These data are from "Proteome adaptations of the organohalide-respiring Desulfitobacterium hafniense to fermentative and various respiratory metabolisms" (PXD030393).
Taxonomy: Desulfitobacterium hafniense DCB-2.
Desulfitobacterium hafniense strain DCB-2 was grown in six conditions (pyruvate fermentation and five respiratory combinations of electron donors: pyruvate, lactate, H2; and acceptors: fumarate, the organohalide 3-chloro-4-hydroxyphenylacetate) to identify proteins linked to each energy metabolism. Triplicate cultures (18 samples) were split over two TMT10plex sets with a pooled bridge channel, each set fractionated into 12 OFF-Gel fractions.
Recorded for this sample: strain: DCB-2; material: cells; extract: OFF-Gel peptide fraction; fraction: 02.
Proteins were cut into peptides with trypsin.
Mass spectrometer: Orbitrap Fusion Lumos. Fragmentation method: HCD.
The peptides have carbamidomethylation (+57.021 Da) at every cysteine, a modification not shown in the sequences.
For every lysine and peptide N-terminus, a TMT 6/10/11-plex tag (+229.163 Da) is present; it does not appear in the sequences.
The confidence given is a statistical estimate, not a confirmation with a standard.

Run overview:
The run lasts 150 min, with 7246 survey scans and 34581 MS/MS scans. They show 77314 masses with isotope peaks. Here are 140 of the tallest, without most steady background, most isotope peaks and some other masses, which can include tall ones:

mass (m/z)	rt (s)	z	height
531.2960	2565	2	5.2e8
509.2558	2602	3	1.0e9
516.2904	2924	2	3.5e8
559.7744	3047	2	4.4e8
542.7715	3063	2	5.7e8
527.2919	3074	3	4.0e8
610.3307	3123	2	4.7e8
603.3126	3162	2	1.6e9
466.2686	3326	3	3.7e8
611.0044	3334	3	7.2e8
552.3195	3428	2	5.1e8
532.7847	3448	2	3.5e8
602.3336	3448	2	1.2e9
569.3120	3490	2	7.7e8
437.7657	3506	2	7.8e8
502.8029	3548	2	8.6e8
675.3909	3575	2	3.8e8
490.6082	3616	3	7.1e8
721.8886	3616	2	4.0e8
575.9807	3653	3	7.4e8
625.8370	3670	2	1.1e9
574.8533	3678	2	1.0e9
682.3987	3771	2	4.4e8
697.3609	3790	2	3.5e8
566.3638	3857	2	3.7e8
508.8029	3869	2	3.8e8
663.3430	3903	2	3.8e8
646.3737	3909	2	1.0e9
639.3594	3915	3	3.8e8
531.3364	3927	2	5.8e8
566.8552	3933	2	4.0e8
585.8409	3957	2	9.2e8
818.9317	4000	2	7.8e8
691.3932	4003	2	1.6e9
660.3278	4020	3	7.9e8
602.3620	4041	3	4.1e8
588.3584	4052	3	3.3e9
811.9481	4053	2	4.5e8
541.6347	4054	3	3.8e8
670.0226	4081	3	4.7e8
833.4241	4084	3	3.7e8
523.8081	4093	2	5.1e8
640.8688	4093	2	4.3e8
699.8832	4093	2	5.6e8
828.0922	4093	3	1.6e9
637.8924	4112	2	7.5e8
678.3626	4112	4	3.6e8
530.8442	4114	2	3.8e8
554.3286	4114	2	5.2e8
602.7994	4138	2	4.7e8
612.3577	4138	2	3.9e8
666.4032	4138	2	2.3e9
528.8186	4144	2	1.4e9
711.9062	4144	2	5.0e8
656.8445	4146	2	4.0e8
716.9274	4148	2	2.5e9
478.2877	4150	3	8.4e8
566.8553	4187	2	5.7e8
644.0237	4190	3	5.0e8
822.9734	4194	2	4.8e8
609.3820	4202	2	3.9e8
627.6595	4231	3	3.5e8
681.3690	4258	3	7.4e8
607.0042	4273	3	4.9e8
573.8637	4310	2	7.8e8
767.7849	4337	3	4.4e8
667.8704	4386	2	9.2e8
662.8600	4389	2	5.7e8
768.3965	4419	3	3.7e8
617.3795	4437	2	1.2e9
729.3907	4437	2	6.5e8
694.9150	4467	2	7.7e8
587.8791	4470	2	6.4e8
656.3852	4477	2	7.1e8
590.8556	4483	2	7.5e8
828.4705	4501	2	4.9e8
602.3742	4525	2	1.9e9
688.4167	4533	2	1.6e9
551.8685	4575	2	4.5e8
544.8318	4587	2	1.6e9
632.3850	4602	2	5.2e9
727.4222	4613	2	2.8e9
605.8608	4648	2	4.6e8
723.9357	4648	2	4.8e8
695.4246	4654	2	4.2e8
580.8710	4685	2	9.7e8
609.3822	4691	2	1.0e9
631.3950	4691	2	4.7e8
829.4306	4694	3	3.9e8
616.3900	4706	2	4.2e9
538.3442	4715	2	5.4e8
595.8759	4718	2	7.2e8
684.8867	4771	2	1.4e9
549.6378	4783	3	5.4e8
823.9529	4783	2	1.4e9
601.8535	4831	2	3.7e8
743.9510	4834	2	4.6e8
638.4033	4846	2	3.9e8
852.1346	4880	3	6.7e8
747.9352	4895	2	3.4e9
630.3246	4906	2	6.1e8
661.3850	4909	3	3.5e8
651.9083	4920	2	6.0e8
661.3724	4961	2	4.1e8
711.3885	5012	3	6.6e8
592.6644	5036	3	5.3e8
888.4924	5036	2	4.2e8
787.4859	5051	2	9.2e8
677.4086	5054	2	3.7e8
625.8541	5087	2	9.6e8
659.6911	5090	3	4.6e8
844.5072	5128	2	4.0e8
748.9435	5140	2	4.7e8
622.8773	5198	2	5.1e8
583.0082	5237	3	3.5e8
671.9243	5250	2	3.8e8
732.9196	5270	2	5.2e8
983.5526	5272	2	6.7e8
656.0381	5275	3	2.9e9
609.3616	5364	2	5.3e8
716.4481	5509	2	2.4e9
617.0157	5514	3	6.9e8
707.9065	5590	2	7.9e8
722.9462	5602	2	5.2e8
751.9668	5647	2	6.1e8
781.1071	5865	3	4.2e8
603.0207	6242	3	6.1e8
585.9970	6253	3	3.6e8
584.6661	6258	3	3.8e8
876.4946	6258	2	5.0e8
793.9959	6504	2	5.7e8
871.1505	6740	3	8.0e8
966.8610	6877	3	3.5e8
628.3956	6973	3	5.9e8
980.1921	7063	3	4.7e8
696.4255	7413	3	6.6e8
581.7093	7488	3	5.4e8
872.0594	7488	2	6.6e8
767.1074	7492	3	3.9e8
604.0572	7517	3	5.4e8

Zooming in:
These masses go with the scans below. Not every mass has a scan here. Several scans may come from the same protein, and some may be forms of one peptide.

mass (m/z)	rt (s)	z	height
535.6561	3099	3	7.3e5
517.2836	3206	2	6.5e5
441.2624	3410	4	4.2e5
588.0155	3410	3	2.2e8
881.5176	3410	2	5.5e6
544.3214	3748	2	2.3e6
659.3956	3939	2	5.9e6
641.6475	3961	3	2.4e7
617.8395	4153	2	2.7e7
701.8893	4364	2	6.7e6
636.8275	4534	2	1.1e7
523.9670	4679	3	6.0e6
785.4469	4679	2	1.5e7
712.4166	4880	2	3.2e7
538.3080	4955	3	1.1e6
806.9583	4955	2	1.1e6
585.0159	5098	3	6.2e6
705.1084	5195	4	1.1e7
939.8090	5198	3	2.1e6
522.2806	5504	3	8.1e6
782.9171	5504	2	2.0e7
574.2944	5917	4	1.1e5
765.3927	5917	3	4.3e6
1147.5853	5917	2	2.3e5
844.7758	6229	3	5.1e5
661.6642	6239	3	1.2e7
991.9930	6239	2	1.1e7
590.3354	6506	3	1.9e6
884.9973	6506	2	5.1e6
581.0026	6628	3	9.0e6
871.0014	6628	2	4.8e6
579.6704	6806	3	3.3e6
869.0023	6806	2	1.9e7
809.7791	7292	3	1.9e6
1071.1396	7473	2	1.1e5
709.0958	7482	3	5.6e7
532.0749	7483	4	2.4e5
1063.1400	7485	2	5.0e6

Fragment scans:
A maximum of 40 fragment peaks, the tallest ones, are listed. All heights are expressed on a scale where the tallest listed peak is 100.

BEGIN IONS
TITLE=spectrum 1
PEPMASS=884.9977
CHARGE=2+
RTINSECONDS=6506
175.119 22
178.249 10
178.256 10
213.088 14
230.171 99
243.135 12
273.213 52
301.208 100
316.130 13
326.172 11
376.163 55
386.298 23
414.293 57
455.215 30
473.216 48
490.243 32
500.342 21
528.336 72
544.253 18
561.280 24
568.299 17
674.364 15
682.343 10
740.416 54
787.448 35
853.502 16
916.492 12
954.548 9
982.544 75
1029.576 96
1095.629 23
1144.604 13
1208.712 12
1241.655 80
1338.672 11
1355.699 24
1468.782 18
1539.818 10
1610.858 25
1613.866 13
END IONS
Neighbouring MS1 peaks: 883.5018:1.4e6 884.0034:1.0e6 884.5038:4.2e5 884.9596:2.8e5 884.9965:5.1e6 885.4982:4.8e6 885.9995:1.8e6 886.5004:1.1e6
Fragment matches: 175.119 [y1 +R], 490.243 [y3 +PW(+31.99)], 561.280 [y4 +A], 674.364 [y5 +I], 787.448 [y6 +I], 916.492 [y7 +E], 1029.576 [y8 +L], 1144.604 [y9 +D], 1241.655 [y10 +P], 1355.699 [y11 +N], 1468.782 [y12 +L], 301.208 [b1 +A], 414.293 [b2 +L], 528.336 [b3 +N], 740.416 [b5 +PD], 853.502 [b6 +L], 982.544 [b7 +E], 1095.629 [b8 +I], 1208.712 [b9 +I], 376.163 [y2-NH3], 473.216 [y3-NH3], 544.253 [y4-NH3], 1338.672 [y11-NH3], 273.213 [a1], 386.298 [a2], 500.342 [a3], 954.548 [a7], 213.088 [int PD], 243.135 [int LE], 316.130 [int PW(+31.99)], 326.172 [int PDL], 455.215 [int PDLE], 568.299 [int PDLEI], 230.171 [intact tag]
Interpretation: ALNPDLEIIAPW(+31.99)R
Probability: 90%

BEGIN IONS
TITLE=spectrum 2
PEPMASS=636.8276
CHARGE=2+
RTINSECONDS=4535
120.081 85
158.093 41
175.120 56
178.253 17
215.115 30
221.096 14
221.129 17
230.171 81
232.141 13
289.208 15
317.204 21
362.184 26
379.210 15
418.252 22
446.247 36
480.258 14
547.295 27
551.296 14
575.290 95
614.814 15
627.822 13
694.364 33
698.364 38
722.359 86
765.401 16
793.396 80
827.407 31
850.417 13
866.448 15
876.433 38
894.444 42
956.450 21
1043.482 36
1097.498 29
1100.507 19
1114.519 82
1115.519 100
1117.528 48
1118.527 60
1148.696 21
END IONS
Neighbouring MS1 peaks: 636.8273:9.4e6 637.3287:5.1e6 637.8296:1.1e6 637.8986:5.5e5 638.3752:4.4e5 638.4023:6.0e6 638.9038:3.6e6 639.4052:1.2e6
Fragment matches: 175.120 [y1 +R], 232.141 [y2 +G], 379.210 [y3 +F], 480.258 [y4 +T], 551.296 [y5 +A], 698.364 [y6 +F], 827.407 [y7 +E], 956.450 [y8 +E], 317.204 [b1 +S], 446.247 [b2 +E], 575.290 [b3 +E], 722.359 [b4 +F], 793.396 [b5 +A], 894.444 [b6 +T], 158.093 [y1-NH3], 215.115 [y2-NH3], 362.184 [y3-NH3], 876.433 [b6-H2O], 289.208 [a1], 418.252 [a2], 547.295 [a3], 694.364 [a4], 765.401 [a5], 866.448 [a6], 627.822 [precursor-H2O++], 120.081 [imm(F)], 230.171 [intact tag]
Interpretation: SEEFATFGR
Probability: 99%

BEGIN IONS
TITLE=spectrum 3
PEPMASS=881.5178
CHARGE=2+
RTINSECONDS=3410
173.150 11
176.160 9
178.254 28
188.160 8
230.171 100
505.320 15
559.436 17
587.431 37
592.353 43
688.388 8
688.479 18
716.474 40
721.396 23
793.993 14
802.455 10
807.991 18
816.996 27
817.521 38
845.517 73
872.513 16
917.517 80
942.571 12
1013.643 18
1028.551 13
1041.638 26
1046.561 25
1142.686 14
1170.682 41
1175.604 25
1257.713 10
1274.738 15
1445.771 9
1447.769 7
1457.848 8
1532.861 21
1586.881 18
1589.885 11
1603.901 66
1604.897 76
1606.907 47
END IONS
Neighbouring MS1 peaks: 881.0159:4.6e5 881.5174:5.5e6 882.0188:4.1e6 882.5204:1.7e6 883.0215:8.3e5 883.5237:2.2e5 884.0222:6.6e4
Fragment matches: 505.320 [y2 +KE], 592.353 [y3 +S], 721.396 [y4 +E], 917.517 [y6 +PV], 1046.561 [y7 +E], 1175.604 [y8 +E], 587.431 [b1 +K], 716.474 [b2 +E], 845.517 [b3 +E], 942.571 [b4 +P], 1041.638 [b5 +V], 1170.682 [b6 +E], 1257.713 [b7 +S], 807.991 [b8++ +K], 802.455 [y5-H2O], 1028.551 [y7-H2O], 559.436 [a1], 688.479 [a2], 817.521 [a3], 1013.643 [a5], 1142.686 [a6], 872.513 [precursor-H2O++], 230.171 [intact tag]
Interpretation: KEEPVESKE
Probability: 99%

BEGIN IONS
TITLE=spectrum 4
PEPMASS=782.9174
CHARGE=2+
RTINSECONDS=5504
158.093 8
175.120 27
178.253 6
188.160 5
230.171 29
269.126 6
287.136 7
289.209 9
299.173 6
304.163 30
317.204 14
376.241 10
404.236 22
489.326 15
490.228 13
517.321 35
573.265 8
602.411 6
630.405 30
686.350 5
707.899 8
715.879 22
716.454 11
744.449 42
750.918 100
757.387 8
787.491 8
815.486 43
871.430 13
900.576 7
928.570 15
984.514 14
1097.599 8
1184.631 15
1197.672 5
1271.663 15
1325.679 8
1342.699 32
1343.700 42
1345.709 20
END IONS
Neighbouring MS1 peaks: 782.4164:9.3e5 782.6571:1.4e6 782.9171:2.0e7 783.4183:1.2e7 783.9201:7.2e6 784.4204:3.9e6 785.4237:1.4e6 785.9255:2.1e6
Fragment matches: 175.120 [y1 +R], 304.163 [y2 +E], 490.228 [y4 +GE], 317.204 [b1 +S], 404.236 [b2 +S], 517.321 [b3 +L], 630.405 [b4 +L], 744.449 [b5 +N], 815.486 [b6 +A], 928.570 [b7 +L], 158.093 [y1-NH3], 287.136 [y2-NH3], 573.265 [y5-CH4SO], 686.350 [y6-CH4SO], 757.387 [y7-CH4SO], 871.430 [y8-CH4SO], 984.514 [y9-CH4SO], 1097.599 [y10-CH4SO], 1184.631 [y11-CH4SO], 1197.672 [b10-CH4SO], 289.209 [a1], 376.241 [a2], 489.326 [a3], 602.411 [a4], 716.454 [a5], 787.491 [a6], 900.576 [a7], 750.918 [precursor-CH4SO++], 299.173 [int LNA], 230.171 [intact tag]
Interpretation: SSLLNALM(+15.99)GEER
Probability: 99%

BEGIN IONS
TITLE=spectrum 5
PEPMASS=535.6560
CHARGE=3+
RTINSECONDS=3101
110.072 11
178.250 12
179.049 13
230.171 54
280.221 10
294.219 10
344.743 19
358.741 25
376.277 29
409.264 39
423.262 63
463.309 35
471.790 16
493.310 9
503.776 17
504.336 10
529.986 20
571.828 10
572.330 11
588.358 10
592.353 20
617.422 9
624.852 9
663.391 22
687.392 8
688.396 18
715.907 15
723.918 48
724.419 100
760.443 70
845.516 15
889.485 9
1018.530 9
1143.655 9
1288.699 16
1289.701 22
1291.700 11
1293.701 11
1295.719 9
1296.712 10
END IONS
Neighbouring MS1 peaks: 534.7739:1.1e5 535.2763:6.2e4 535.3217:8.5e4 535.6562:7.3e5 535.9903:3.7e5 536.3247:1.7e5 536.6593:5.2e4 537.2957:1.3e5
Fragment matches: 376.277 [y1 +K], 463.309 [y2 +S], 592.353 [y3 +E], 663.391 [y4 +A], 760.443 [y5 +P], 889.485 [y6 +E], 1018.530 [y7 +E], 294.219 [b1++ +K], 358.741 [b2++ +E], 845.516 [b3 +E], 423.262 [b3++], 471.790 [b4++ +P], 571.828 [b6++ +AE], 230.171 [intact tag], 572.330 [b6++ iso1]
Interpretation: KEEPAESK
Probability: 99%

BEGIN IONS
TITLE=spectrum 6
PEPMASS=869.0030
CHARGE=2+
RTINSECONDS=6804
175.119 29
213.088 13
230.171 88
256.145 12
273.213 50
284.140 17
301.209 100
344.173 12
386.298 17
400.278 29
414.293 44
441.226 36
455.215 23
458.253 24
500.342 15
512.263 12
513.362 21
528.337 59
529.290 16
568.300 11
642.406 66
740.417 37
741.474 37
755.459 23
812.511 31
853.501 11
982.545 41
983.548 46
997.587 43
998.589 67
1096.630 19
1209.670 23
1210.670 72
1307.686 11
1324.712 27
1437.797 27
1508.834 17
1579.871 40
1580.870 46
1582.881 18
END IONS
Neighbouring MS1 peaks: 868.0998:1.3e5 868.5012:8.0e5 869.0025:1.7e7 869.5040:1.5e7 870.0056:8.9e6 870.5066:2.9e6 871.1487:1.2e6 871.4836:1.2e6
Compared with scan 1, this peptide measures about 31.99 Da lighter. The peaks in common include that scan's b1, b2, b3, b5, b6, b7 and y1. Shifted by that mass: scan 1's y3 to 458.253, y4 to 529.290, y6 to 755.459, y8 to 997.587, y10 to 1209.670.
Fragment matches: 175.119 [y1 +R], 458.253 [y3 +PW], 529.290 [y4 +A], 755.459 [y6 +II], 997.587 [y8 +LE], 1209.670 [y10 +PD], 301.209 [b1 +A], 414.293 [b2 +L], 528.337 [b3 +N], 740.417 [b5 +PD], 853.501 [b6 +L], 982.545 [b7 +E], 344.173 [y2-NH3], 441.226 [y3-NH3], 512.263 [y4-NH3], 273.213 [a1], 386.298 [a2], 500.342 [a3], 213.088 [int PD], 256.145 [int PW-CO], 284.140 [int PW], 455.215 [int PDLE], 568.300 [int PDLEI], 230.171 [intact tag], 983.548 [b7 iso1]
Interpretation: ALNPDLEIIAPWR
Probability: 99%

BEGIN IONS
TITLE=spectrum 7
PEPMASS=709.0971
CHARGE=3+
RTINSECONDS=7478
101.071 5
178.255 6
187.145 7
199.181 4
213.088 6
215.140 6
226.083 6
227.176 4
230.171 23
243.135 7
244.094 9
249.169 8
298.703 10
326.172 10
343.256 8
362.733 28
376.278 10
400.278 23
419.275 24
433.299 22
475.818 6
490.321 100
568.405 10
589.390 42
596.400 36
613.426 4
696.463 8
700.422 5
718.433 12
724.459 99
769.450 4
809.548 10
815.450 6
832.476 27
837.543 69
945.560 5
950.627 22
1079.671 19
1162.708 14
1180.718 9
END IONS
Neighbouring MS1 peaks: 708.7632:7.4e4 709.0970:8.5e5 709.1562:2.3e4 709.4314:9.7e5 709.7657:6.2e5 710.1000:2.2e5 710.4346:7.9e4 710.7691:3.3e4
Fragment matches: 376.278 [y1 +K], 433.299 [y2 +G], 490.321 [y3 +G], 589.390 [y4 +V], 718.433 [y5 +E], 832.476 [y6 +N], 945.560 [y7 +L], 343.256 [b1 +L], 400.278 [b2 +G], 596.400 [b4 +PV], 724.459 [b5 +Q], 837.543 [b6 +L], 950.627 [b7 +L], 1079.671 [b8 +E], 1180.718 [b9 +T], 700.422 [y5-H2O], 815.450 [y6-NH3], 1162.708 [b9-H2O], 568.405 [a4], 696.463 [a5], 809.548 [a6], 187.145 [int TL-CO], 199.181 [int LL-CO], 215.140 [int TL], 226.083 [int NE-H2O], 227.176 [int LL], 243.135 [int LE], 244.094 [int NE], 101.071 [imm(Q)], 230.171 [intact tag]
Interpretation: LGPVQLLETLNEVGGK
Probability: 99%

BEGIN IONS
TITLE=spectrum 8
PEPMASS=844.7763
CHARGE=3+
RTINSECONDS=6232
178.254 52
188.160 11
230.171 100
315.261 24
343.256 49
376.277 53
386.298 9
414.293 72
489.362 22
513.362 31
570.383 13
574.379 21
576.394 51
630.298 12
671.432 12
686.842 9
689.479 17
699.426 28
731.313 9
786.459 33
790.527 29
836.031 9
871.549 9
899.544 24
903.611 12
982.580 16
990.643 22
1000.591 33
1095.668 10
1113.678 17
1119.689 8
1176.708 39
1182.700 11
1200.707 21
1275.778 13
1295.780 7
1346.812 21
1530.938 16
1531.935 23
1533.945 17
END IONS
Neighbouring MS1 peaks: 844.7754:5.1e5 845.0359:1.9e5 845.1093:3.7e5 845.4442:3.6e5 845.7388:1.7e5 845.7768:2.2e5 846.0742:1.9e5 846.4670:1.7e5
Fragment matches: none
Interpretation: no confident match

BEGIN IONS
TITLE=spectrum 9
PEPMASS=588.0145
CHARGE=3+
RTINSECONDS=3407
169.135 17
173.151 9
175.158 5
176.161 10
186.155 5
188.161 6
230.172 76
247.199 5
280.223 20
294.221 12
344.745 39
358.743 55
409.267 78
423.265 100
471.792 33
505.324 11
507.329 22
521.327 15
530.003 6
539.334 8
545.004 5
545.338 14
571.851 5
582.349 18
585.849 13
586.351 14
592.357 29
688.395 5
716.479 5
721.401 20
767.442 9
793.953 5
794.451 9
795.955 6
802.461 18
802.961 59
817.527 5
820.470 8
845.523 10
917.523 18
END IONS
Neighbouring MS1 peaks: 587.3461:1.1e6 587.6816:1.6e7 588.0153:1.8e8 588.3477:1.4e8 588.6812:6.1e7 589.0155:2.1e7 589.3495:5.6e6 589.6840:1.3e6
Same neutral mass as scan 3, in a different charge state and at about the same time. Shared peaks include scan 3's b2, b3, y2, y3, y4 and y6.
Fragment matches: 505.324 [y2 +KE], 592.357 [y3 +S], 721.401 [y4 +E], 820.470 [y5 +V], 917.523 [y6 +P], 294.221 [b1++ +K], 716.479 [b2 +E], 358.743 [b2++], 845.523 [b3 +E], 423.265 [b3++], 471.792 [b4++ +P], 521.327 [b5++ +V], 585.849 [b6++ +E], 802.461 [y5-H2O], 817.527 [a3], 230.172 [intact tag], 586.351 [b6++ iso1]
Interpretation: KEEPVESKE
Probability: 99%

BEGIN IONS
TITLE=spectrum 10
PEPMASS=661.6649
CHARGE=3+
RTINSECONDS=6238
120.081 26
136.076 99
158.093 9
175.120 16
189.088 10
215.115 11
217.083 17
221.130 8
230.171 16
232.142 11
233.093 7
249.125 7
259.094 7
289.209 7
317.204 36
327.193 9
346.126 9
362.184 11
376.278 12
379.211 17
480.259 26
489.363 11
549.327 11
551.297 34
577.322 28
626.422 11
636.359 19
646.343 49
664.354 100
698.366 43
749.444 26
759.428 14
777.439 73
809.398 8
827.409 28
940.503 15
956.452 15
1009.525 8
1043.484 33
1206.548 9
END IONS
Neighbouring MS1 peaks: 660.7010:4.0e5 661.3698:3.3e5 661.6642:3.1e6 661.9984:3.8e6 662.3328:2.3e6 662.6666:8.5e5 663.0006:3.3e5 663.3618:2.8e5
Relative to scan 2, the neutral mass is about 710.33 Da heavier. Shared peaks include that scan's y1, y2, y3, y4, y5, y6, y7 and y8.
Fragment matches: 175.120 [y1 +R], 232.142 [y2 +G], 379.211 [y3 +F], 480.259 [y4 +T], 551.297 [y5 +A], 698.366 [y6 +F], 827.409 [y7 +E], 956.452 [y8 +E], 1043.484 [y9 +S], 1206.548 [y10 +Y], 317.204 [b1 +S], 577.322 [b3 +PY], 664.354 [b4 +S], 777.439 [b5 +L], 940.503 [b6 +Y], 158.093 [y1-NH3], 215.115 [y2-NH3], 362.184 [y3-NH3], 809.398 [y7-H2O], 646.343 [b4-H2O], 759.428 [b5-H2O], 1009.525 [b7-H2O], 289.209 [a1], 549.327 [a3], 636.359 [a4], 749.444 [a5], 189.088 [int SE-CO], 217.083 [int SE], 221.130 [int TF-CO], 249.125 [int TF], 259.094 [int EE], 346.126 [int SEE], 120.081 [imm(F)], 136.076 [imm(Y)], 230.171 [intact tag]
Interpretation: SPYSLYSEEFATFGR
Probability: 99%

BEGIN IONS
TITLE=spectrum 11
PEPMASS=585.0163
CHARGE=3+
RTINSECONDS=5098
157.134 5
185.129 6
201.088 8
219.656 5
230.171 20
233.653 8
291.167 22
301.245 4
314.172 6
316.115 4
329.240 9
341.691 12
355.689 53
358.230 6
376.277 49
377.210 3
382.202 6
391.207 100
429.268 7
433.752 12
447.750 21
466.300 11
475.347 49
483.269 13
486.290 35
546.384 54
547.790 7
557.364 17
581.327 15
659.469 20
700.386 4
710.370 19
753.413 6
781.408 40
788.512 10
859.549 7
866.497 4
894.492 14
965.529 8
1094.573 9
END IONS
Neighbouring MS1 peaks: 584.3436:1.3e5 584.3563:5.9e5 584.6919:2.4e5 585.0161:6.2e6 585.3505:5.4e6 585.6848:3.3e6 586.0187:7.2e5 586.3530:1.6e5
Fragment matches: 376.277 [y1 +K], 475.347 [y2 +V], 546.384 [y3 +A], 659.469 [y4 +L], 788.512 [y5 +E], 859.549 [y6 +A], 329.240 [b1 +V], 466.300 [b2 +H], 233.653 [b2++], 581.327 [b3 +D], 291.167 [b3++], 710.370 [b4 +E], 355.689 [b4++], 781.408 [b5 +A], 391.207 [b5++], 894.492 [b6 +L], 447.750 [b6++], 965.529 [b7 +A], 483.269 [b7++], 1094.573 [b8 +E], 547.790 [b8++], 382.202 [b5-H2O++], 301.245 [a1], 753.413 [a5], 866.497 [a6], 157.134 [int AL-CO], 185.129 [int AL], 201.088 [int EA], 314.172 [int EAL], 316.115 [int DEA], 230.171 [intact tag]
Interpretation: VHDEALAELAVK
Probability: 99%

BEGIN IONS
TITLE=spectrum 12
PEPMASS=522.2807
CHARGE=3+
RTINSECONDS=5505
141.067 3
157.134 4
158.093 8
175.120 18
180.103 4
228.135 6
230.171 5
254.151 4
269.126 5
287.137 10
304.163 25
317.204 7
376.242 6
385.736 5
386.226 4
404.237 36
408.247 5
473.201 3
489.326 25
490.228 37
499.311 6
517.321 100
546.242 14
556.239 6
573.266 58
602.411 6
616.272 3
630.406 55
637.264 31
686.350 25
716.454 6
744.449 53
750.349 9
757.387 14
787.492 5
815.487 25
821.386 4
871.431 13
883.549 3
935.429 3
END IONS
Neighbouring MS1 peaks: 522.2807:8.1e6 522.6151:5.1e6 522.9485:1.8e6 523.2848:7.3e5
The same neutral mass as scan 4, in a different charge state and at about the same time. Shared peaks include scan 4's b2, b3, b4, b5, b6, y1, y2 and y4.
Fragment matches: 175.120 [y1 +R], 304.163 [y2 +E], 490.228 [y4 +GE], 637.264 [y5 +M(+15.99)], 750.349 [y6 +L], 821.386 [y7 +A], 935.429 [y8 +N], 317.204 [b1 +S], 404.237 [b2 +S], 517.321 [b3 +L], 630.406 [b4 +L], 744.449 [b5 +N], 815.487 [b6 +A], 158.093 [y1-NH3], 287.137 [y2-NH3], 473.201 [y4-NH3], 573.266 [y5-CH4SO], 686.350 [y6-CH4SO], 757.387 [y7-CH4SO], 871.431 [y8-CH4SO], 386.226 [b2-H2O], 499.311 [b3-H2O], 376.242 [a2], 489.326 [a3], 602.411 [a4], 716.454 [a5], 787.492 [a6], 228.135 [int LN], 230.171 [intact tag]
Interpretation: SSLLNALM(+15.99)GEER
Probability: 99%

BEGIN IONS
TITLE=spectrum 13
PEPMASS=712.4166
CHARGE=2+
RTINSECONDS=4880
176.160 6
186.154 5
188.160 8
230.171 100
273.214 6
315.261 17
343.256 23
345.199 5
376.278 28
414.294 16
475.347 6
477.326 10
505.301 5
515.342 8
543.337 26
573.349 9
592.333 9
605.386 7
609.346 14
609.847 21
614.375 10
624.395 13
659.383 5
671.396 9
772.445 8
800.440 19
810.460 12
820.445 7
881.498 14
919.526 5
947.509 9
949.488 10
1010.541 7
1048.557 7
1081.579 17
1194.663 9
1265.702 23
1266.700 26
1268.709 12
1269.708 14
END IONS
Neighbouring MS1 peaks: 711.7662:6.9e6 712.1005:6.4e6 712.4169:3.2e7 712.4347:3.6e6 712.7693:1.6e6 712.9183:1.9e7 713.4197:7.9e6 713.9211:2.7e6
Fragment matches: 376.278 [y1 +K], 477.326 [y2 +T], 624.395 [y3 +F], 810.460 [y5 +GE], 881.498 [y6 +A], 1010.541 [y7 +E], 1081.579 [y8 +A], 343.256 [b1 +L], 414.294 [b2 +A], 543.337 [b3 +E], 614.375 [b4 +A], 671.396 [b5 +G], 800.440 [b6 +E], 947.509 [b7 +F], 1048.557 [b8 +T], 315.261 [a1], 515.342 [a3], 772.445 [a6], 230.171 [intact tag]
Interpretation: LAEAGEFTK
Probability: 99%

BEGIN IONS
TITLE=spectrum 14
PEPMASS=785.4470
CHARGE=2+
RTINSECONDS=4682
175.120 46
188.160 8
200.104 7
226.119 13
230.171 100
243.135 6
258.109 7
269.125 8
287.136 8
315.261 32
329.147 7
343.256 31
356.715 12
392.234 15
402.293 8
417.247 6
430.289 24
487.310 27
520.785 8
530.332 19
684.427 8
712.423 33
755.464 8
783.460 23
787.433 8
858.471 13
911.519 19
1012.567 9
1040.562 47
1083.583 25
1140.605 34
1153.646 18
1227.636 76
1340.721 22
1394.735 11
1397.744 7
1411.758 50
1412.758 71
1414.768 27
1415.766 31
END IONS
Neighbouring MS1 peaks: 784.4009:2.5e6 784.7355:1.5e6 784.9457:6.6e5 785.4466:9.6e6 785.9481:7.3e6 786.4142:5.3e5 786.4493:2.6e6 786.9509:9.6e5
Fragment matches: 175.120 [y1 +R], 417.247 [y3 +IE], 530.332 [y4 +I], 787.433 [y6 +QE], 858.471 [y7 +A], 1083.583 [y9 +PQ], 1140.605 [y10 +G], 1227.636 [y11 +S], 343.256 [b1 +L], 430.289 [b2 +S], 487.310 [b3 +G], 712.423 [b5 +PQ], 783.460 [b6 +A], 911.519 [b7 +Q], 1040.562 [b8 +E], 1153.646 [b9 +I], 287.136 [y2-NH3], 315.261 [a1], 402.293 [a2], 684.427 [a5], 755.464 [a6], 1012.567 [a8], 200.104 [int QA], 226.119 [int PQ], 243.135 [int EI], 258.109 [int QE], 329.147 [int AQE], 230.171 [intact tag]
Interpretation: LSGPQAQEIIER
Probability: 99%

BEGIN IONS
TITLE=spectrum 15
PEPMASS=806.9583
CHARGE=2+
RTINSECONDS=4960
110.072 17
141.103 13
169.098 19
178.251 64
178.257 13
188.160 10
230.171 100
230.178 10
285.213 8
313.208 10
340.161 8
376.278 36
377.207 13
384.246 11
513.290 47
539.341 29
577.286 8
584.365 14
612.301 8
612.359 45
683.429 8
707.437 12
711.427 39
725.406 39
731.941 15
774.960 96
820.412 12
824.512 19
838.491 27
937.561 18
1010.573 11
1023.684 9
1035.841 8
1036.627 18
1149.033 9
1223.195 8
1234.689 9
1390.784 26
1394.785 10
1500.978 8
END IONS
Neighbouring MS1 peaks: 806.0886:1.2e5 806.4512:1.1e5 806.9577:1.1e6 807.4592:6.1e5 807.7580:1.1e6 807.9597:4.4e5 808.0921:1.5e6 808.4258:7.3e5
Fragment matches: 376.278 [y1 +K], 539.341 [y2 +Y], 725.406 [y4 +GE], 838.491 [y5 +I], 937.561 [y6 +V], 1036.627 [y7 +V], 377.207 [b1 +M(+15.99)], 577.286 [b3 +AE], 384.246 [b2-CH4SO], 513.290 [b3-CH4SO], 612.359 [b4-CH4SO], 711.427 [b5-CH4SO], 824.512 [b6-CH4SO], 1010.573 [b8-CH4SO], 774.960 [precursor-CH4SO++], 230.171 [intact tag]
Interpretation: M(+15.99)AEVVIGEYK
Probability: 98%

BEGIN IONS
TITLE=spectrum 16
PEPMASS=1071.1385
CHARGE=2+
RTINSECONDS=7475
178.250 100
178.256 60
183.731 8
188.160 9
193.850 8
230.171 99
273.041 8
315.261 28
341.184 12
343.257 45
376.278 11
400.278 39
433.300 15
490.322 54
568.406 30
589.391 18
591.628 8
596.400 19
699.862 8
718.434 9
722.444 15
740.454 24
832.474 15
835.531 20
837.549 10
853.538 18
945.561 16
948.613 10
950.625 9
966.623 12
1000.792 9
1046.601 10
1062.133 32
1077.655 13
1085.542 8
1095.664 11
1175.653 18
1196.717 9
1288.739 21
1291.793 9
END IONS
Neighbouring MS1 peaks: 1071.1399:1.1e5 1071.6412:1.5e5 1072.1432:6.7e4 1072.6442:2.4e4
Fragment matches: 376.278 [y1 +K], 433.300 [y2 +G], 490.322 [y3 +G], 589.391 [y4 +V], 718.434 [y5 +E], 832.474 [y6 +N], 945.561 [y7 +L], 1046.601 [y8 +T], 1175.653 [y9 +E], 1288.739 [y10 +L], 343.257 [b1 +L], 400.278 [b2 +G], 740.454 [b5 +P(+15.99)VQ], 853.538 [b6 +L], 966.623 [b7 +L], 1095.664 [b8 +E], 1196.717 [b9 +T], 722.444 [b5-H2O], 835.531 [b6-H2O], 948.613 [b7-H2O], 1077.655 [b8-H2O], 1291.793 [b10-H2O], 315.261 [a1], 1062.133 [precursor-H2O++], 341.184 [int P(+15.99)VQ], 230.171 [intact tag]
Interpretation: LGP(+15.99)VQLLETLNEVGGK
Probability: 30%

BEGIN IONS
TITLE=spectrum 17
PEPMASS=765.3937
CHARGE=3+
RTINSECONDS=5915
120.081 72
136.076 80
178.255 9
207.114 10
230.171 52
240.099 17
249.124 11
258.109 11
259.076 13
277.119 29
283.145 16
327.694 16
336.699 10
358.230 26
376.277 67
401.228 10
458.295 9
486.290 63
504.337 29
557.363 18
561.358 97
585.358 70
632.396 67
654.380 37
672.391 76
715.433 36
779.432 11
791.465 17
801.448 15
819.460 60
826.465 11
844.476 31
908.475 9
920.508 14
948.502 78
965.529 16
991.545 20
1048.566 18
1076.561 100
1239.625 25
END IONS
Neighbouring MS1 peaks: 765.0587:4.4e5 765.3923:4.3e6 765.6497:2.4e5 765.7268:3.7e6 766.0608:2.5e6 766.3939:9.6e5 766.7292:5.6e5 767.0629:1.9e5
Fragment matches: 376.277 [y1 +K], 504.337 [y2 +Q], 561.358 [y3 +G], 632.396 [y4 +A], 779.432 [y5 +M(+15.99)], 908.475 [y6 +E], 358.230 [b1 +Q], 486.290 [b2 +Q], 585.358 [b3 +V], 672.391 [b4 +S], 819.460 [b5 +F], 948.502 [b6 +E], 1076.561 [b7 +Q], 1239.625 [b8 +Y], 715.433 [y5-CH4SO], 844.476 [y6-CH4SO], 991.545 [y7-CH4SO], 654.380 [b4-H2O], 801.448 [b5-H2O], 458.295 [a2], 557.363 [a3], 791.465 [a5], 920.508 [a6], 1048.566 [a7], 240.099 [int EQ-H2O], 249.124 [int FE-CO], 258.109 [int EQ], 277.119 [int FE], 120.081 [imm(F)], 136.076 [imm(Y)], 230.171 [intact tag]
Interpretation: QQVSFEQYFEM(+15.99)AGQK
Probability: 99%

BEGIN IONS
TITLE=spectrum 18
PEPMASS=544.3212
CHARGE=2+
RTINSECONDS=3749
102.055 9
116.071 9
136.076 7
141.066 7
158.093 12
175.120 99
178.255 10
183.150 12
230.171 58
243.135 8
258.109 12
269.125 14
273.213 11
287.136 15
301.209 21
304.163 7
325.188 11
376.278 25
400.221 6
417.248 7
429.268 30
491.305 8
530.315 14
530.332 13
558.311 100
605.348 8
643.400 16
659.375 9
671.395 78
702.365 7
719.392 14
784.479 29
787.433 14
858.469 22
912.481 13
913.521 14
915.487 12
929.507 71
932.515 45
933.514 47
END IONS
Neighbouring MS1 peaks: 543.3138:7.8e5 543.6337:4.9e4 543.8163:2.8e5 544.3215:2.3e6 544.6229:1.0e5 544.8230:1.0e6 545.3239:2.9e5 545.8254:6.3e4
Compared with scan 14, the neutral mass is about 482.25 Da lighter. Recurring here: scan 14's y1, y3, y4 and y6. Shifted by that mass: that scan's b6 to 301.209 (b1 here), b7 to 429.268 (b2 here), b8 to 558.311 (b3 here), b9 to 671.395 (b4 here).
Fragment matches: 175.120 [y1 +R], 304.163 [y2 +E], 417.248 [y3 +I], 530.332 [y4 +I], 659.375 [y5 +E], 787.433 [y6 +Q], 301.209 [b1 +A], 429.268 [b2 +Q], 558.311 [b3 +E], 671.395 [b4 +I], 784.479 [b5 +I], 913.521 [b6 +E], 158.093 [y1-NH3], 287.136 [y2-NH3], 400.221 [y3-NH3], 273.213 [a1], 530.315 [a3], 643.400 [a4], 243.135 [int EI], 258.109 [int QE], 102.055 [imm(E)], 230.171 [intact tag]
Interpretation: AQEIIER
Probability: 99%

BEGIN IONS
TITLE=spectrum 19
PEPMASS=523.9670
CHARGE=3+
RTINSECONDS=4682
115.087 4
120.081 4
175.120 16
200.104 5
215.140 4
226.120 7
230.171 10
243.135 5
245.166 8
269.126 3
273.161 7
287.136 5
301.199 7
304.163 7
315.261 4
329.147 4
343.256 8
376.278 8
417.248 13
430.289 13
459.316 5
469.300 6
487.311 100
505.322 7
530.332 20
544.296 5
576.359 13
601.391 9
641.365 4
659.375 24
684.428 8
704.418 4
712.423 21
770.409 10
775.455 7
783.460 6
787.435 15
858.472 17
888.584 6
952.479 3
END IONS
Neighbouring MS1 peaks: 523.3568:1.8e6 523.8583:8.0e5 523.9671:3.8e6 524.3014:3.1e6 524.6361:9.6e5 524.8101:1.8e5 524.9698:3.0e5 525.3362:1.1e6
The same neutral mass as scan 14, in a different charge state and at about the same time. Recurring here: that scan's b3, b5, b6, y1, y3, y4, y6 and y7.
Fragment matches: 175.120 [y1 +R], 304.163 [y2 +E], 417.248 [y3 +I], 530.332 [y4 +I], 659.375 [y5 +E], 787.435 [y6 +Q], 858.472 [y7 +A], 343.256 [b1 +L], 430.289 [b2 +S], 487.311 [b3 +G], 712.423 [b5 +PQ], 783.460 [b6 +A], 287.136 [y2-NH3], 641.365 [y5-H2O], 770.409 [y6-NH3], 469.300 [b3-H2O], 315.261 [a1], 459.316 [a3], 684.428 [a5], 200.104 [int QA], 215.140 [int EI-CO], 226.120 [int PQ], 243.135 [int EI], 329.147 [int AQE], 230.171 [intact tag]
Interpretation: LSGPQAQEIIER
Probability: 99%

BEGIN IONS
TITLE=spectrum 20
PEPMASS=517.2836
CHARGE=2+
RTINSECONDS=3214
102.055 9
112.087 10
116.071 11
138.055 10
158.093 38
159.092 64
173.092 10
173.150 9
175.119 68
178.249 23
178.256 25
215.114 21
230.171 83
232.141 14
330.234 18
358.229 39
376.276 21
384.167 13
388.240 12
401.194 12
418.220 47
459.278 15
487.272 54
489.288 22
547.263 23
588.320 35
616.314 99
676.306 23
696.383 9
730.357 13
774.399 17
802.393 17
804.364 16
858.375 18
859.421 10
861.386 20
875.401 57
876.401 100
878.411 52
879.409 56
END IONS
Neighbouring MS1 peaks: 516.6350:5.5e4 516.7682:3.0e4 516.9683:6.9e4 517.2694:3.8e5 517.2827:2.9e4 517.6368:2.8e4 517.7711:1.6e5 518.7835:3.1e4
Fragment matches: none
Interpretation: unidentified

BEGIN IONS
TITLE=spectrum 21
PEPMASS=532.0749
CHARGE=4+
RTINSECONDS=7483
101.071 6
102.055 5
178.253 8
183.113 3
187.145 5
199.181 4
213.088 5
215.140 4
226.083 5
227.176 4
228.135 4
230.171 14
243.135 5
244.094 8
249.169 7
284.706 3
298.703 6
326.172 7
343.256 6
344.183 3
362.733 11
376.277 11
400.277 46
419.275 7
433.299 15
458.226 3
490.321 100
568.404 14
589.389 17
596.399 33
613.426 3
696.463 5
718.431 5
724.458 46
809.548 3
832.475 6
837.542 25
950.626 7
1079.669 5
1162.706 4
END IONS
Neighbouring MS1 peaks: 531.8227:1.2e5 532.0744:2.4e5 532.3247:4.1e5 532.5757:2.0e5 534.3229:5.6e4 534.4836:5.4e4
Same neutral mass as scan 7, in a different charge state and at about the same time. The peaks in common include scan 7's b7, b8, y1, y2, y3, y4, y5 and y6.
Fragment matches: 376.277 [y1 +K], 433.299 [y2 +G], 490.321 [y3 +G], 589.389 [y4 +V], 718.431 [y5 +E], 832.475 [y6 +N], 343.256 [b1 +L], 400.277 [b2 +G], 596.399 [b4 +PV], 724.458 [b5 +Q], 837.542 [b6 +L], 950.626 [b7 +L], 1079.669 [b8 +E], 1162.706 [b9-H2O], 568.404 [a4], 696.463 [a5], 809.548 [a6], 187.145 [int TL-CO], 199.181 [int LL-CO], 215.140 [int TL], 226.083 [int NE-H2O], 227.176 [int LL], 228.135 [int VQ], 243.135 [int LE], 244.094 [int NE], 326.172 [int LET-H2O], 344.183 [int LET], 458.226 [int ETLN], 101.071 [imm(Q)], 102.055 [imm(E)], 230.171 [intact tag]
Interpretation: LGPVQLLETLNEVGGK
Probability: 99%

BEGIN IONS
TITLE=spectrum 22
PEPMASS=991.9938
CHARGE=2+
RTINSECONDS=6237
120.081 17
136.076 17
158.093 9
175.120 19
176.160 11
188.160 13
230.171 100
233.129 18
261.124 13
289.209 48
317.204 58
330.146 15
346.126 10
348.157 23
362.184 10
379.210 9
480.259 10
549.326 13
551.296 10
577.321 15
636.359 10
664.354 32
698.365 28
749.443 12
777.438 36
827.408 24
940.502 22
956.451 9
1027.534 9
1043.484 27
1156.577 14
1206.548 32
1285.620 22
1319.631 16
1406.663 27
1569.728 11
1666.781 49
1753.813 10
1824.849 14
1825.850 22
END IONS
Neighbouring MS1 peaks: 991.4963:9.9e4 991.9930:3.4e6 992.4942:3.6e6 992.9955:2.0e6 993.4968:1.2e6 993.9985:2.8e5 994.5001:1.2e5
Same neutral mass as scan 10, at another charge and at about the same time. The peaks in common include scan 10's y3, y4, y5, y6, y7, y8, y9 and y10.
Fragment matches: 175.120 [y1 +R], 379.210 [y3 +FG], 480.259 [y4 +T], 551.296 [y5 +A], 698.365 [y6 +F], 827.408 [y7 +E], 956.451 [y8 +E], 1043.484 [y9 +S], 1206.548 [y10 +Y], 1319.631 [y11 +L], 1406.663 [y12 +S], 1569.728 [y13 +Y], 1666.781 [y14 +P], 317.204 [b1 +S], 577.321 [b3 +PY], 664.354 [b4 +S], 777.438 [b5 +L], 940.502 [b6 +Y], 1027.534 [b7 +S], 1156.577 [b8 +E], 1285.620 [b9 +E], 158.093 [y1-NH3], 362.184 [y3-NH3], 289.209 [a1], 549.326 [a3], 636.359 [a4], 749.443 [a5], 233.129 [int PY-CO], 261.124 [int PY], 330.146 [int PYS-H2O], 346.126 [int SEE], 348.157 [int PYS], 120.081 [imm(F)], 136.076 [imm(Y)], 230.171 [intact tag]
Interpretation: SPYSLYSEEFATFGR
Probability: 99%

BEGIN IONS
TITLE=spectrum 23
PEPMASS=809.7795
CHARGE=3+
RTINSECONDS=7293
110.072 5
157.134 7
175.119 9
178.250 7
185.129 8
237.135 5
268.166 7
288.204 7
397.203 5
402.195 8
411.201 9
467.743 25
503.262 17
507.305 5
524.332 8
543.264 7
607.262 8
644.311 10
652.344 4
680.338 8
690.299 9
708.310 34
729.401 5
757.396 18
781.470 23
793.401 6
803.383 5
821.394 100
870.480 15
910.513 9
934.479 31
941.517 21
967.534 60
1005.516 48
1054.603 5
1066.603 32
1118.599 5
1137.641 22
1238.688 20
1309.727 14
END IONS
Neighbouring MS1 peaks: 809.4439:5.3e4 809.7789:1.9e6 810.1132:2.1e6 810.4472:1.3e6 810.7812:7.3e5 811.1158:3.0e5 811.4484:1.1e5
Fragment matches: 175.119 [y1 +R], 288.204 [y2 +L], 524.332 [y4 +HV], 781.470 [y7 +GSI], 910.513 [y8 +E], 967.534 [y9 +G], 1066.603 [y10 +V], 1137.641 [y11 +A], 1238.688 [y12 +T], 1309.727 [y13 +A], 607.262 [b3 +M(+15.99)DD], 708.310 [b4 +T], 821.394 [b5 +I], 934.479 [b6 +I], 1005.516 [b7 +A], 1118.599 [b8 +L], 507.305 [y4-NH3], 543.264 [b3-CH4SO], 644.311 [b4-CH4SO], 690.299 [b4-H2O], 757.396 [b5-CH4SO], 803.383 [b5-H2O], 870.480 [b6-CH4SO], 941.517 [b7-CH4SO], 1054.603 [b8-CH4SO], 793.401 [a5], 157.134 [int IA-CO], 185.129 [int IA], 237.135 [int HV], 110.072 [imm(H)]
Interpretation: M(+15.99)DDTIIALATAVGEGSIHVLR
Probability: 99%

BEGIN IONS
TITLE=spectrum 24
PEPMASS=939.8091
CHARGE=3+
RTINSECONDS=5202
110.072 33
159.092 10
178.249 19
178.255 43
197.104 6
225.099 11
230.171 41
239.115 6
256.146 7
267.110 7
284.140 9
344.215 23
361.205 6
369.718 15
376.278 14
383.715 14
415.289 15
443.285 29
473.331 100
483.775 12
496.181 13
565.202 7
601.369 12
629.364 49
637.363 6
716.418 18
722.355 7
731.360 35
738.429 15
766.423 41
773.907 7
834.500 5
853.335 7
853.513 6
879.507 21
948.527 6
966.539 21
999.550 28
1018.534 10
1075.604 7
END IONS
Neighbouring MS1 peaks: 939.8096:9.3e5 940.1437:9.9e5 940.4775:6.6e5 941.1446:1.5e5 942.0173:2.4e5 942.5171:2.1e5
Fragment matches: 376.278 [y1 +K], 473.331 [y2 +P], 716.418 [y4 +NE], 999.550 [y6 +PW], 344.215 [b1 +N], 443.285 [b2 +V], 629.364 [b3 +W], 766.423 [b4 +H], 383.715 [b4++], 879.507 [b5 +L], 966.539 [b6 +S], 483.775 [b6++], 731.360 [b11++], 948.527 [b6-H2O], 722.355 [b11-H2O++], 415.289 [a2], 601.369 [a3], 738.429 [a4], 197.104 [int SH-CO], 225.099 [int SH], 239.115 [int HE-CO], 256.146 [int PW-CO], 267.110 [int HE], 284.140 [int PW], 110.072 [imm(H)], 159.092 [imm(W)], 230.171 [intact tag]
Interpretation: NVWHLSHEGGDLEDPWNEPK
Probability: 99%

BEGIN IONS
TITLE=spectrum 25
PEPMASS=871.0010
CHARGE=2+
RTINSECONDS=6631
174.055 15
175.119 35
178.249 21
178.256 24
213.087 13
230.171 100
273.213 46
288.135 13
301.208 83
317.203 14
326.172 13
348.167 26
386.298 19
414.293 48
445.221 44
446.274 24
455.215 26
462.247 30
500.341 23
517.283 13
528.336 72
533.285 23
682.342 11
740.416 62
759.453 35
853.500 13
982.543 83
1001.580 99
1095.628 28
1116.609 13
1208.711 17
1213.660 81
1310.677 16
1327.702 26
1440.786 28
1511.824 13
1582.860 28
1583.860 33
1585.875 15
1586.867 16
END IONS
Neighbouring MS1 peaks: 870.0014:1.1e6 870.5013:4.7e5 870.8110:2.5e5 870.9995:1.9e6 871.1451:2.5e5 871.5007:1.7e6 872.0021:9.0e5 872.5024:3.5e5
Compared with scan 6, this peptide measures about 4.00 Da heavier. Shared peaks include that scan's b1, b2, b3, b5, b6, b7 and y1. Moved by the same mass: scan 6's y3 to 462.247, y4 to 533.285, y6 to 759.453, y8 to 1001.580, y10 to 1213.660.
Fragment matches: 175.119 [y1 +R], 462.247 [y3 +PW(+3.99)], 533.285 [y4 +A], 759.453 [y6 +II], 1001.580 [y8 +LE], 1116.609 [y9 +D], 1213.660 [y10 +P], 1327.702 [y11 +N], 1440.786 [y12 +L], 301.208 [b1 +A], 414.293 [b2 +L], 528.336 [b3 +N], 740.416 [b5 +PD], 853.500 [b6 +L], 982.543 [b7 +E], 1095.628 [b8 +I], 1208.711 [b9 +I], 348.167 [y2-NH3], 445.221 [y3-NH3], 1310.677 [y11-NH3], 273.213 [a1], 386.298 [a2], 500.341 [a3], 213.087 [int PD], 288.135 [int PW(+3.99)], 326.172 [int PDL], 455.215 [int PDLE], 230.171 [intact tag]
Interpretation: ALNPDLEIIAPW(+3.99)R
Probability: 90%

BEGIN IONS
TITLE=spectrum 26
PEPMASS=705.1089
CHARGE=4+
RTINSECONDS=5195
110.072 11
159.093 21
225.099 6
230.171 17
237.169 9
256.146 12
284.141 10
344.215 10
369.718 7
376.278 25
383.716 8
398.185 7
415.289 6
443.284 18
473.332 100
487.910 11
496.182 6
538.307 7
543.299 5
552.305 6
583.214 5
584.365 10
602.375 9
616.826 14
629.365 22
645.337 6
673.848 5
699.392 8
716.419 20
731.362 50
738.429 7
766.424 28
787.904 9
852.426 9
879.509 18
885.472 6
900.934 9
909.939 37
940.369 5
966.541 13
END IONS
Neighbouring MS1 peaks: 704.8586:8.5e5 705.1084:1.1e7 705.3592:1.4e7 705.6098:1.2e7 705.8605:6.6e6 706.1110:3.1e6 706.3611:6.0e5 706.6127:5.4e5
The same neutral mass as scan 24, in a different charge state and at about the same time. Shared peaks include scan 24's b4, b4++, b5, b6, b11++, y1, y2 and y4.
Fragment matches: 376.278 [y1 +K], 473.332 [y2 +P], 237.169 [y2++], 602.375 [y3 +E], 716.419 [y4 +N], 344.215 [b1 +N], 443.284 [b2 +V], 629.365 [b3 +W], 766.424 [b4 +H], 383.716 [b4++], 879.509 [b5 +L], 966.541 [b6 +S], 552.305 [b7++ +H], 616.826 [b8++ +E], 645.337 [b9++ +G], 673.848 [b10++ +G], 731.362 [b11++ +D], 487.910 [b11+++], 787.904 [b12++ +L], 852.426 [b13++ +E], 909.939 [b14++ +D], 584.365 [y3-H2O], 699.392 [y4-NH3], 885.472 [y5-NH3], 543.299 [b7-H2O++], 900.934 [b14-H2O++], 415.289 [a2], 738.429 [a4], 225.099 [int SH], 256.146 [int PW-CO], 284.141 [int PW], 398.185 [int PWN], 110.072 [imm(H)], 159.093 [imm(W)], 230.171 [intact tag]
Interpretation: NVWHLSHEGGDLEDPWNEPK
Probability: 99%

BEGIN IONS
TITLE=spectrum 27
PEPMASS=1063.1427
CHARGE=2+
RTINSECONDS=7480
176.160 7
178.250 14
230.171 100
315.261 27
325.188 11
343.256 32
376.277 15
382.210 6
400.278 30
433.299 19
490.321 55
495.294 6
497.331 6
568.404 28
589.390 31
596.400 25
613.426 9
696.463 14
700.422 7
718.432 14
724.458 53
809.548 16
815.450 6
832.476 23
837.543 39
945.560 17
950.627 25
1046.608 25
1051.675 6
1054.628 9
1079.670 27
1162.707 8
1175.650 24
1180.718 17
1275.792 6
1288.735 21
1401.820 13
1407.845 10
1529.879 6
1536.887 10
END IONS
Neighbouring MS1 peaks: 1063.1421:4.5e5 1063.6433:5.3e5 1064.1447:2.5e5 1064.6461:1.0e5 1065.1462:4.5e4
Same neutral mass as scan 21, in a different charge state and at about the same time. The peaks in common include that scan's b7, b8, y1, y2, y3, y4, y5 and y6.
Fragment matches: 376.277 [y1 +K], 433.299 [y2 +G], 490.321 [y3 +G], 589.390 [y4 +V], 718.432 [y5 +E], 832.476 [y6 +N], 945.560 [y7 +L], 1046.608 [y8 +T], 1175.650 [y9 +E], 1288.735 [y10 +L], 1401.820 [y11 +L], 1529.879 [y12 +Q], 343.256 [b1 +L], 400.278 [b2 +G], 497.331 [b3 +P], 596.400 [b4 +V], 724.458 [b5 +Q], 837.543 [b6 +L], 950.627 [b7 +L], 1079.670 [b8 +E], 1180.718 [b9 +T], 1407.845 [b11 +LN], 1536.887 [b12 +E], 700.422 [y5-H2O], 815.450 [y6-NH3], 1162.707 [b9-H2O], 1275.792 [b10-H2O], 315.261 [a1], 568.404 [a4], 696.463 [a5], 809.548 [a6], 1051.675 [a8], 1054.628 [precursor-NH3++], 325.188 [int PVQ], 382.210 [int GPVQ], 230.171 [intact tag]
Interpretation: LGPVQLLETLNEVGGK
Probability: 99%

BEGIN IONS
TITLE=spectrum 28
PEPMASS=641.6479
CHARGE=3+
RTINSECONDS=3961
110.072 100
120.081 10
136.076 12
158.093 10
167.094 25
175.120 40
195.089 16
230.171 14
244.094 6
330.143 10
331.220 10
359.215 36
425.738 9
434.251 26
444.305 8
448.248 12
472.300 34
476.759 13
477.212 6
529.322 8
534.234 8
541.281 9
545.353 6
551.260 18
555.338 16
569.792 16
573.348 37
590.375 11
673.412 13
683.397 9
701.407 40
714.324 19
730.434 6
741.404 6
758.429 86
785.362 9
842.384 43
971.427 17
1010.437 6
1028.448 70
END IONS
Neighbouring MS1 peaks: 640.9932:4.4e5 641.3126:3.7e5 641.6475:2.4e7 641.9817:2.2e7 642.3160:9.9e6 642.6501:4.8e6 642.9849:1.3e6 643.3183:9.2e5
Fragment matches: 175.120 [y1 +R], 551.260 [y5], 714.324 [y6 +Y], 785.362 [y7 +A], 842.384 [y8 +G], 971.427 [y9 +E], 1028.448 [y10 +G], 359.215 [b1 +E], 472.300 [b2 +L], 573.348 [b3 +T], 701.407 [b4 +Q], 758.429 [b5 +G], 448.248 [b6++ +H], 476.759 [b7++ +G], 541.281 [b8++ +E], 569.792 [b9++ +G], 158.093 [y1-NH3], 330.143 [y3-NH3], 477.212 [y4-NH3], 534.234 [y5-NH3], 1010.437 [y10-H2O], 555.338 [b3-H2O], 683.397 [b4-H2O], 741.404 [b5-NH3], 331.220 [a1], 444.305 [a2], 545.353 [a3], 673.412 [a4], 730.434 [a5], 167.094 [int GH-CO], 195.089 [int GH], 244.094 [int GEG], 110.072 [imm(H)], 120.081 [imm(F)], 136.076 [imm(Y)], 230.171 [intact tag]
Interpretation: ELTQGHGEGAYGFGDR
Probability: 99%

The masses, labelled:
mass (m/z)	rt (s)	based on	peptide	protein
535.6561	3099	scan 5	KEEPAESK	tatA
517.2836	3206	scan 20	not assigned	-
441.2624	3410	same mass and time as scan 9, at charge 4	KEEPVESKE	tatA
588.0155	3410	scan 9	KEEPVESKE	tatA
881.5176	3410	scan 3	KEEPVESKE	tatA
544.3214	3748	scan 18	AQEIIER	mnmE
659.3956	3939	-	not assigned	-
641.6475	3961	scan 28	ELTQGHGEGAYGFGDR	Geranylgeranyl pyrophosphate synthase-like protein (B8FY62)
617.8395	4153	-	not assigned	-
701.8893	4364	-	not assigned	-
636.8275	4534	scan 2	SEEFATFGR	argG
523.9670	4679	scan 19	LSGPQAQEIIER	mnmE
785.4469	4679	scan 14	LSGPQAQEIIER	mnmE
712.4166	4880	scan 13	LAEAGEFTK	mnmE
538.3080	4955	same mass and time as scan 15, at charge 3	M(+15.99)AEVVIGEYK	GCN5-related N-acetyltransferase (B8FPS0)
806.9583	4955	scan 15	M(+15.99)AEVVIGEYK	GCN5-related N-acetyltransferase (B8FPS0)
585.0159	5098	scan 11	VHDEALAELAVK	GCN5-related N-acetyltransferase (B8FPS0)
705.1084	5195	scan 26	NVWHLSHEGGDLEDPWNEPK	argG
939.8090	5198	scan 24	NVWHLSHEGGDLEDPWNEPK	argG
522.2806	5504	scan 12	SSLLNALM(+15.99)GEER	mnmE
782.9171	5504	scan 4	SSLLNALM(+15.99)GEER	mnmE
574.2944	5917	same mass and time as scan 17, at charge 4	QQVSFEQYFEM(+15.99)AGQK	Geranylgeranyl pyrophosphate synthase-like protein (B8FY62)
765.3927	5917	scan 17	QQVSFEQYFEM(+15.99)AGQK	Geranylgeranyl pyrophosphate synthase-like protein (B8FY62)
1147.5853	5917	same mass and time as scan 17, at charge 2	QQVSFEQYFEM(+15.99)AGQK	Geranylgeranyl pyrophosphate synthase-like protein (B8FY62)
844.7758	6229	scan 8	not assigned	-
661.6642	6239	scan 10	SPYSLYSEEFATFGR	argG
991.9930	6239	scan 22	SPYSLYSEEFATFGR	argG
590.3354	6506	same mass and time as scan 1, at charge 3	ALNPDLEIIAPW(+31.99)R	argG
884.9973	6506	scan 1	ALNPDLEIIAPW(+31.99)R	argG
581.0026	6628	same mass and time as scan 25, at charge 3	ALNPDLEIIAPW(+3.99)R	argG
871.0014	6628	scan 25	ALNPDLEIIAPW(+3.99)R	argG
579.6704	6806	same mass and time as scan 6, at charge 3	ALNPDLEIIAPWR	argG
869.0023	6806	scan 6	ALNPDLEIIAPWR	argG
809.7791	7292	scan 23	M(+15.99)DDTIIALATAVGEGSIHVLR	mnmE
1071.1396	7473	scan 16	LGP(+15.99)VQLLETLNEVGGK (only a guess)	argG, if the peptide is right
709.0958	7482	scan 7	LGPVQLLETLNEVGGK	argG
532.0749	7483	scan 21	LGPVQLLETLNEVGGK	argG
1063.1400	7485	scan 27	LGPVQLLETLNEVGGK	argG

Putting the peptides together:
- Scans 1, 2, 6, 7, 10, 21, 22, 24, 25, 26 and 27: 5 peptides of Argininosuccinate synthase (argG, B8FWX2). These scans cover residues 132-144, 178-197, 234-249 and 354-368 of its 401 residues. Scan 16 may belong here too.
- Scans 3, 5 and 9: 2 peptides of Sec-independent protein translocase protein TatA (tatA, B8G0N0). These scans cover residues 65-81 of its 81 residues.
- Scans 4, 12, 13, 14, 18, 19 and 23: 5 peptides of tRNA modification GTPase MnmE (mnmE, Q24M98). These scans cover residues 1-33, 108-116 and 233-244 of its 459 residues.
- Scans 11 and 15: 2 peptides of GCN5-related N-acetyltransferase (Dhaf_1688, B8FPS0). These scans cover residues 54-63 and 152-163 of its 166 residues.
- Scans 17 and 28: 2 peptides of Geranylgeranyl pyrophosphate synthase-like protein (Dhaf_0098, B8FY62). These scans cover residues 154-168 and 249-264 of its 318 residues.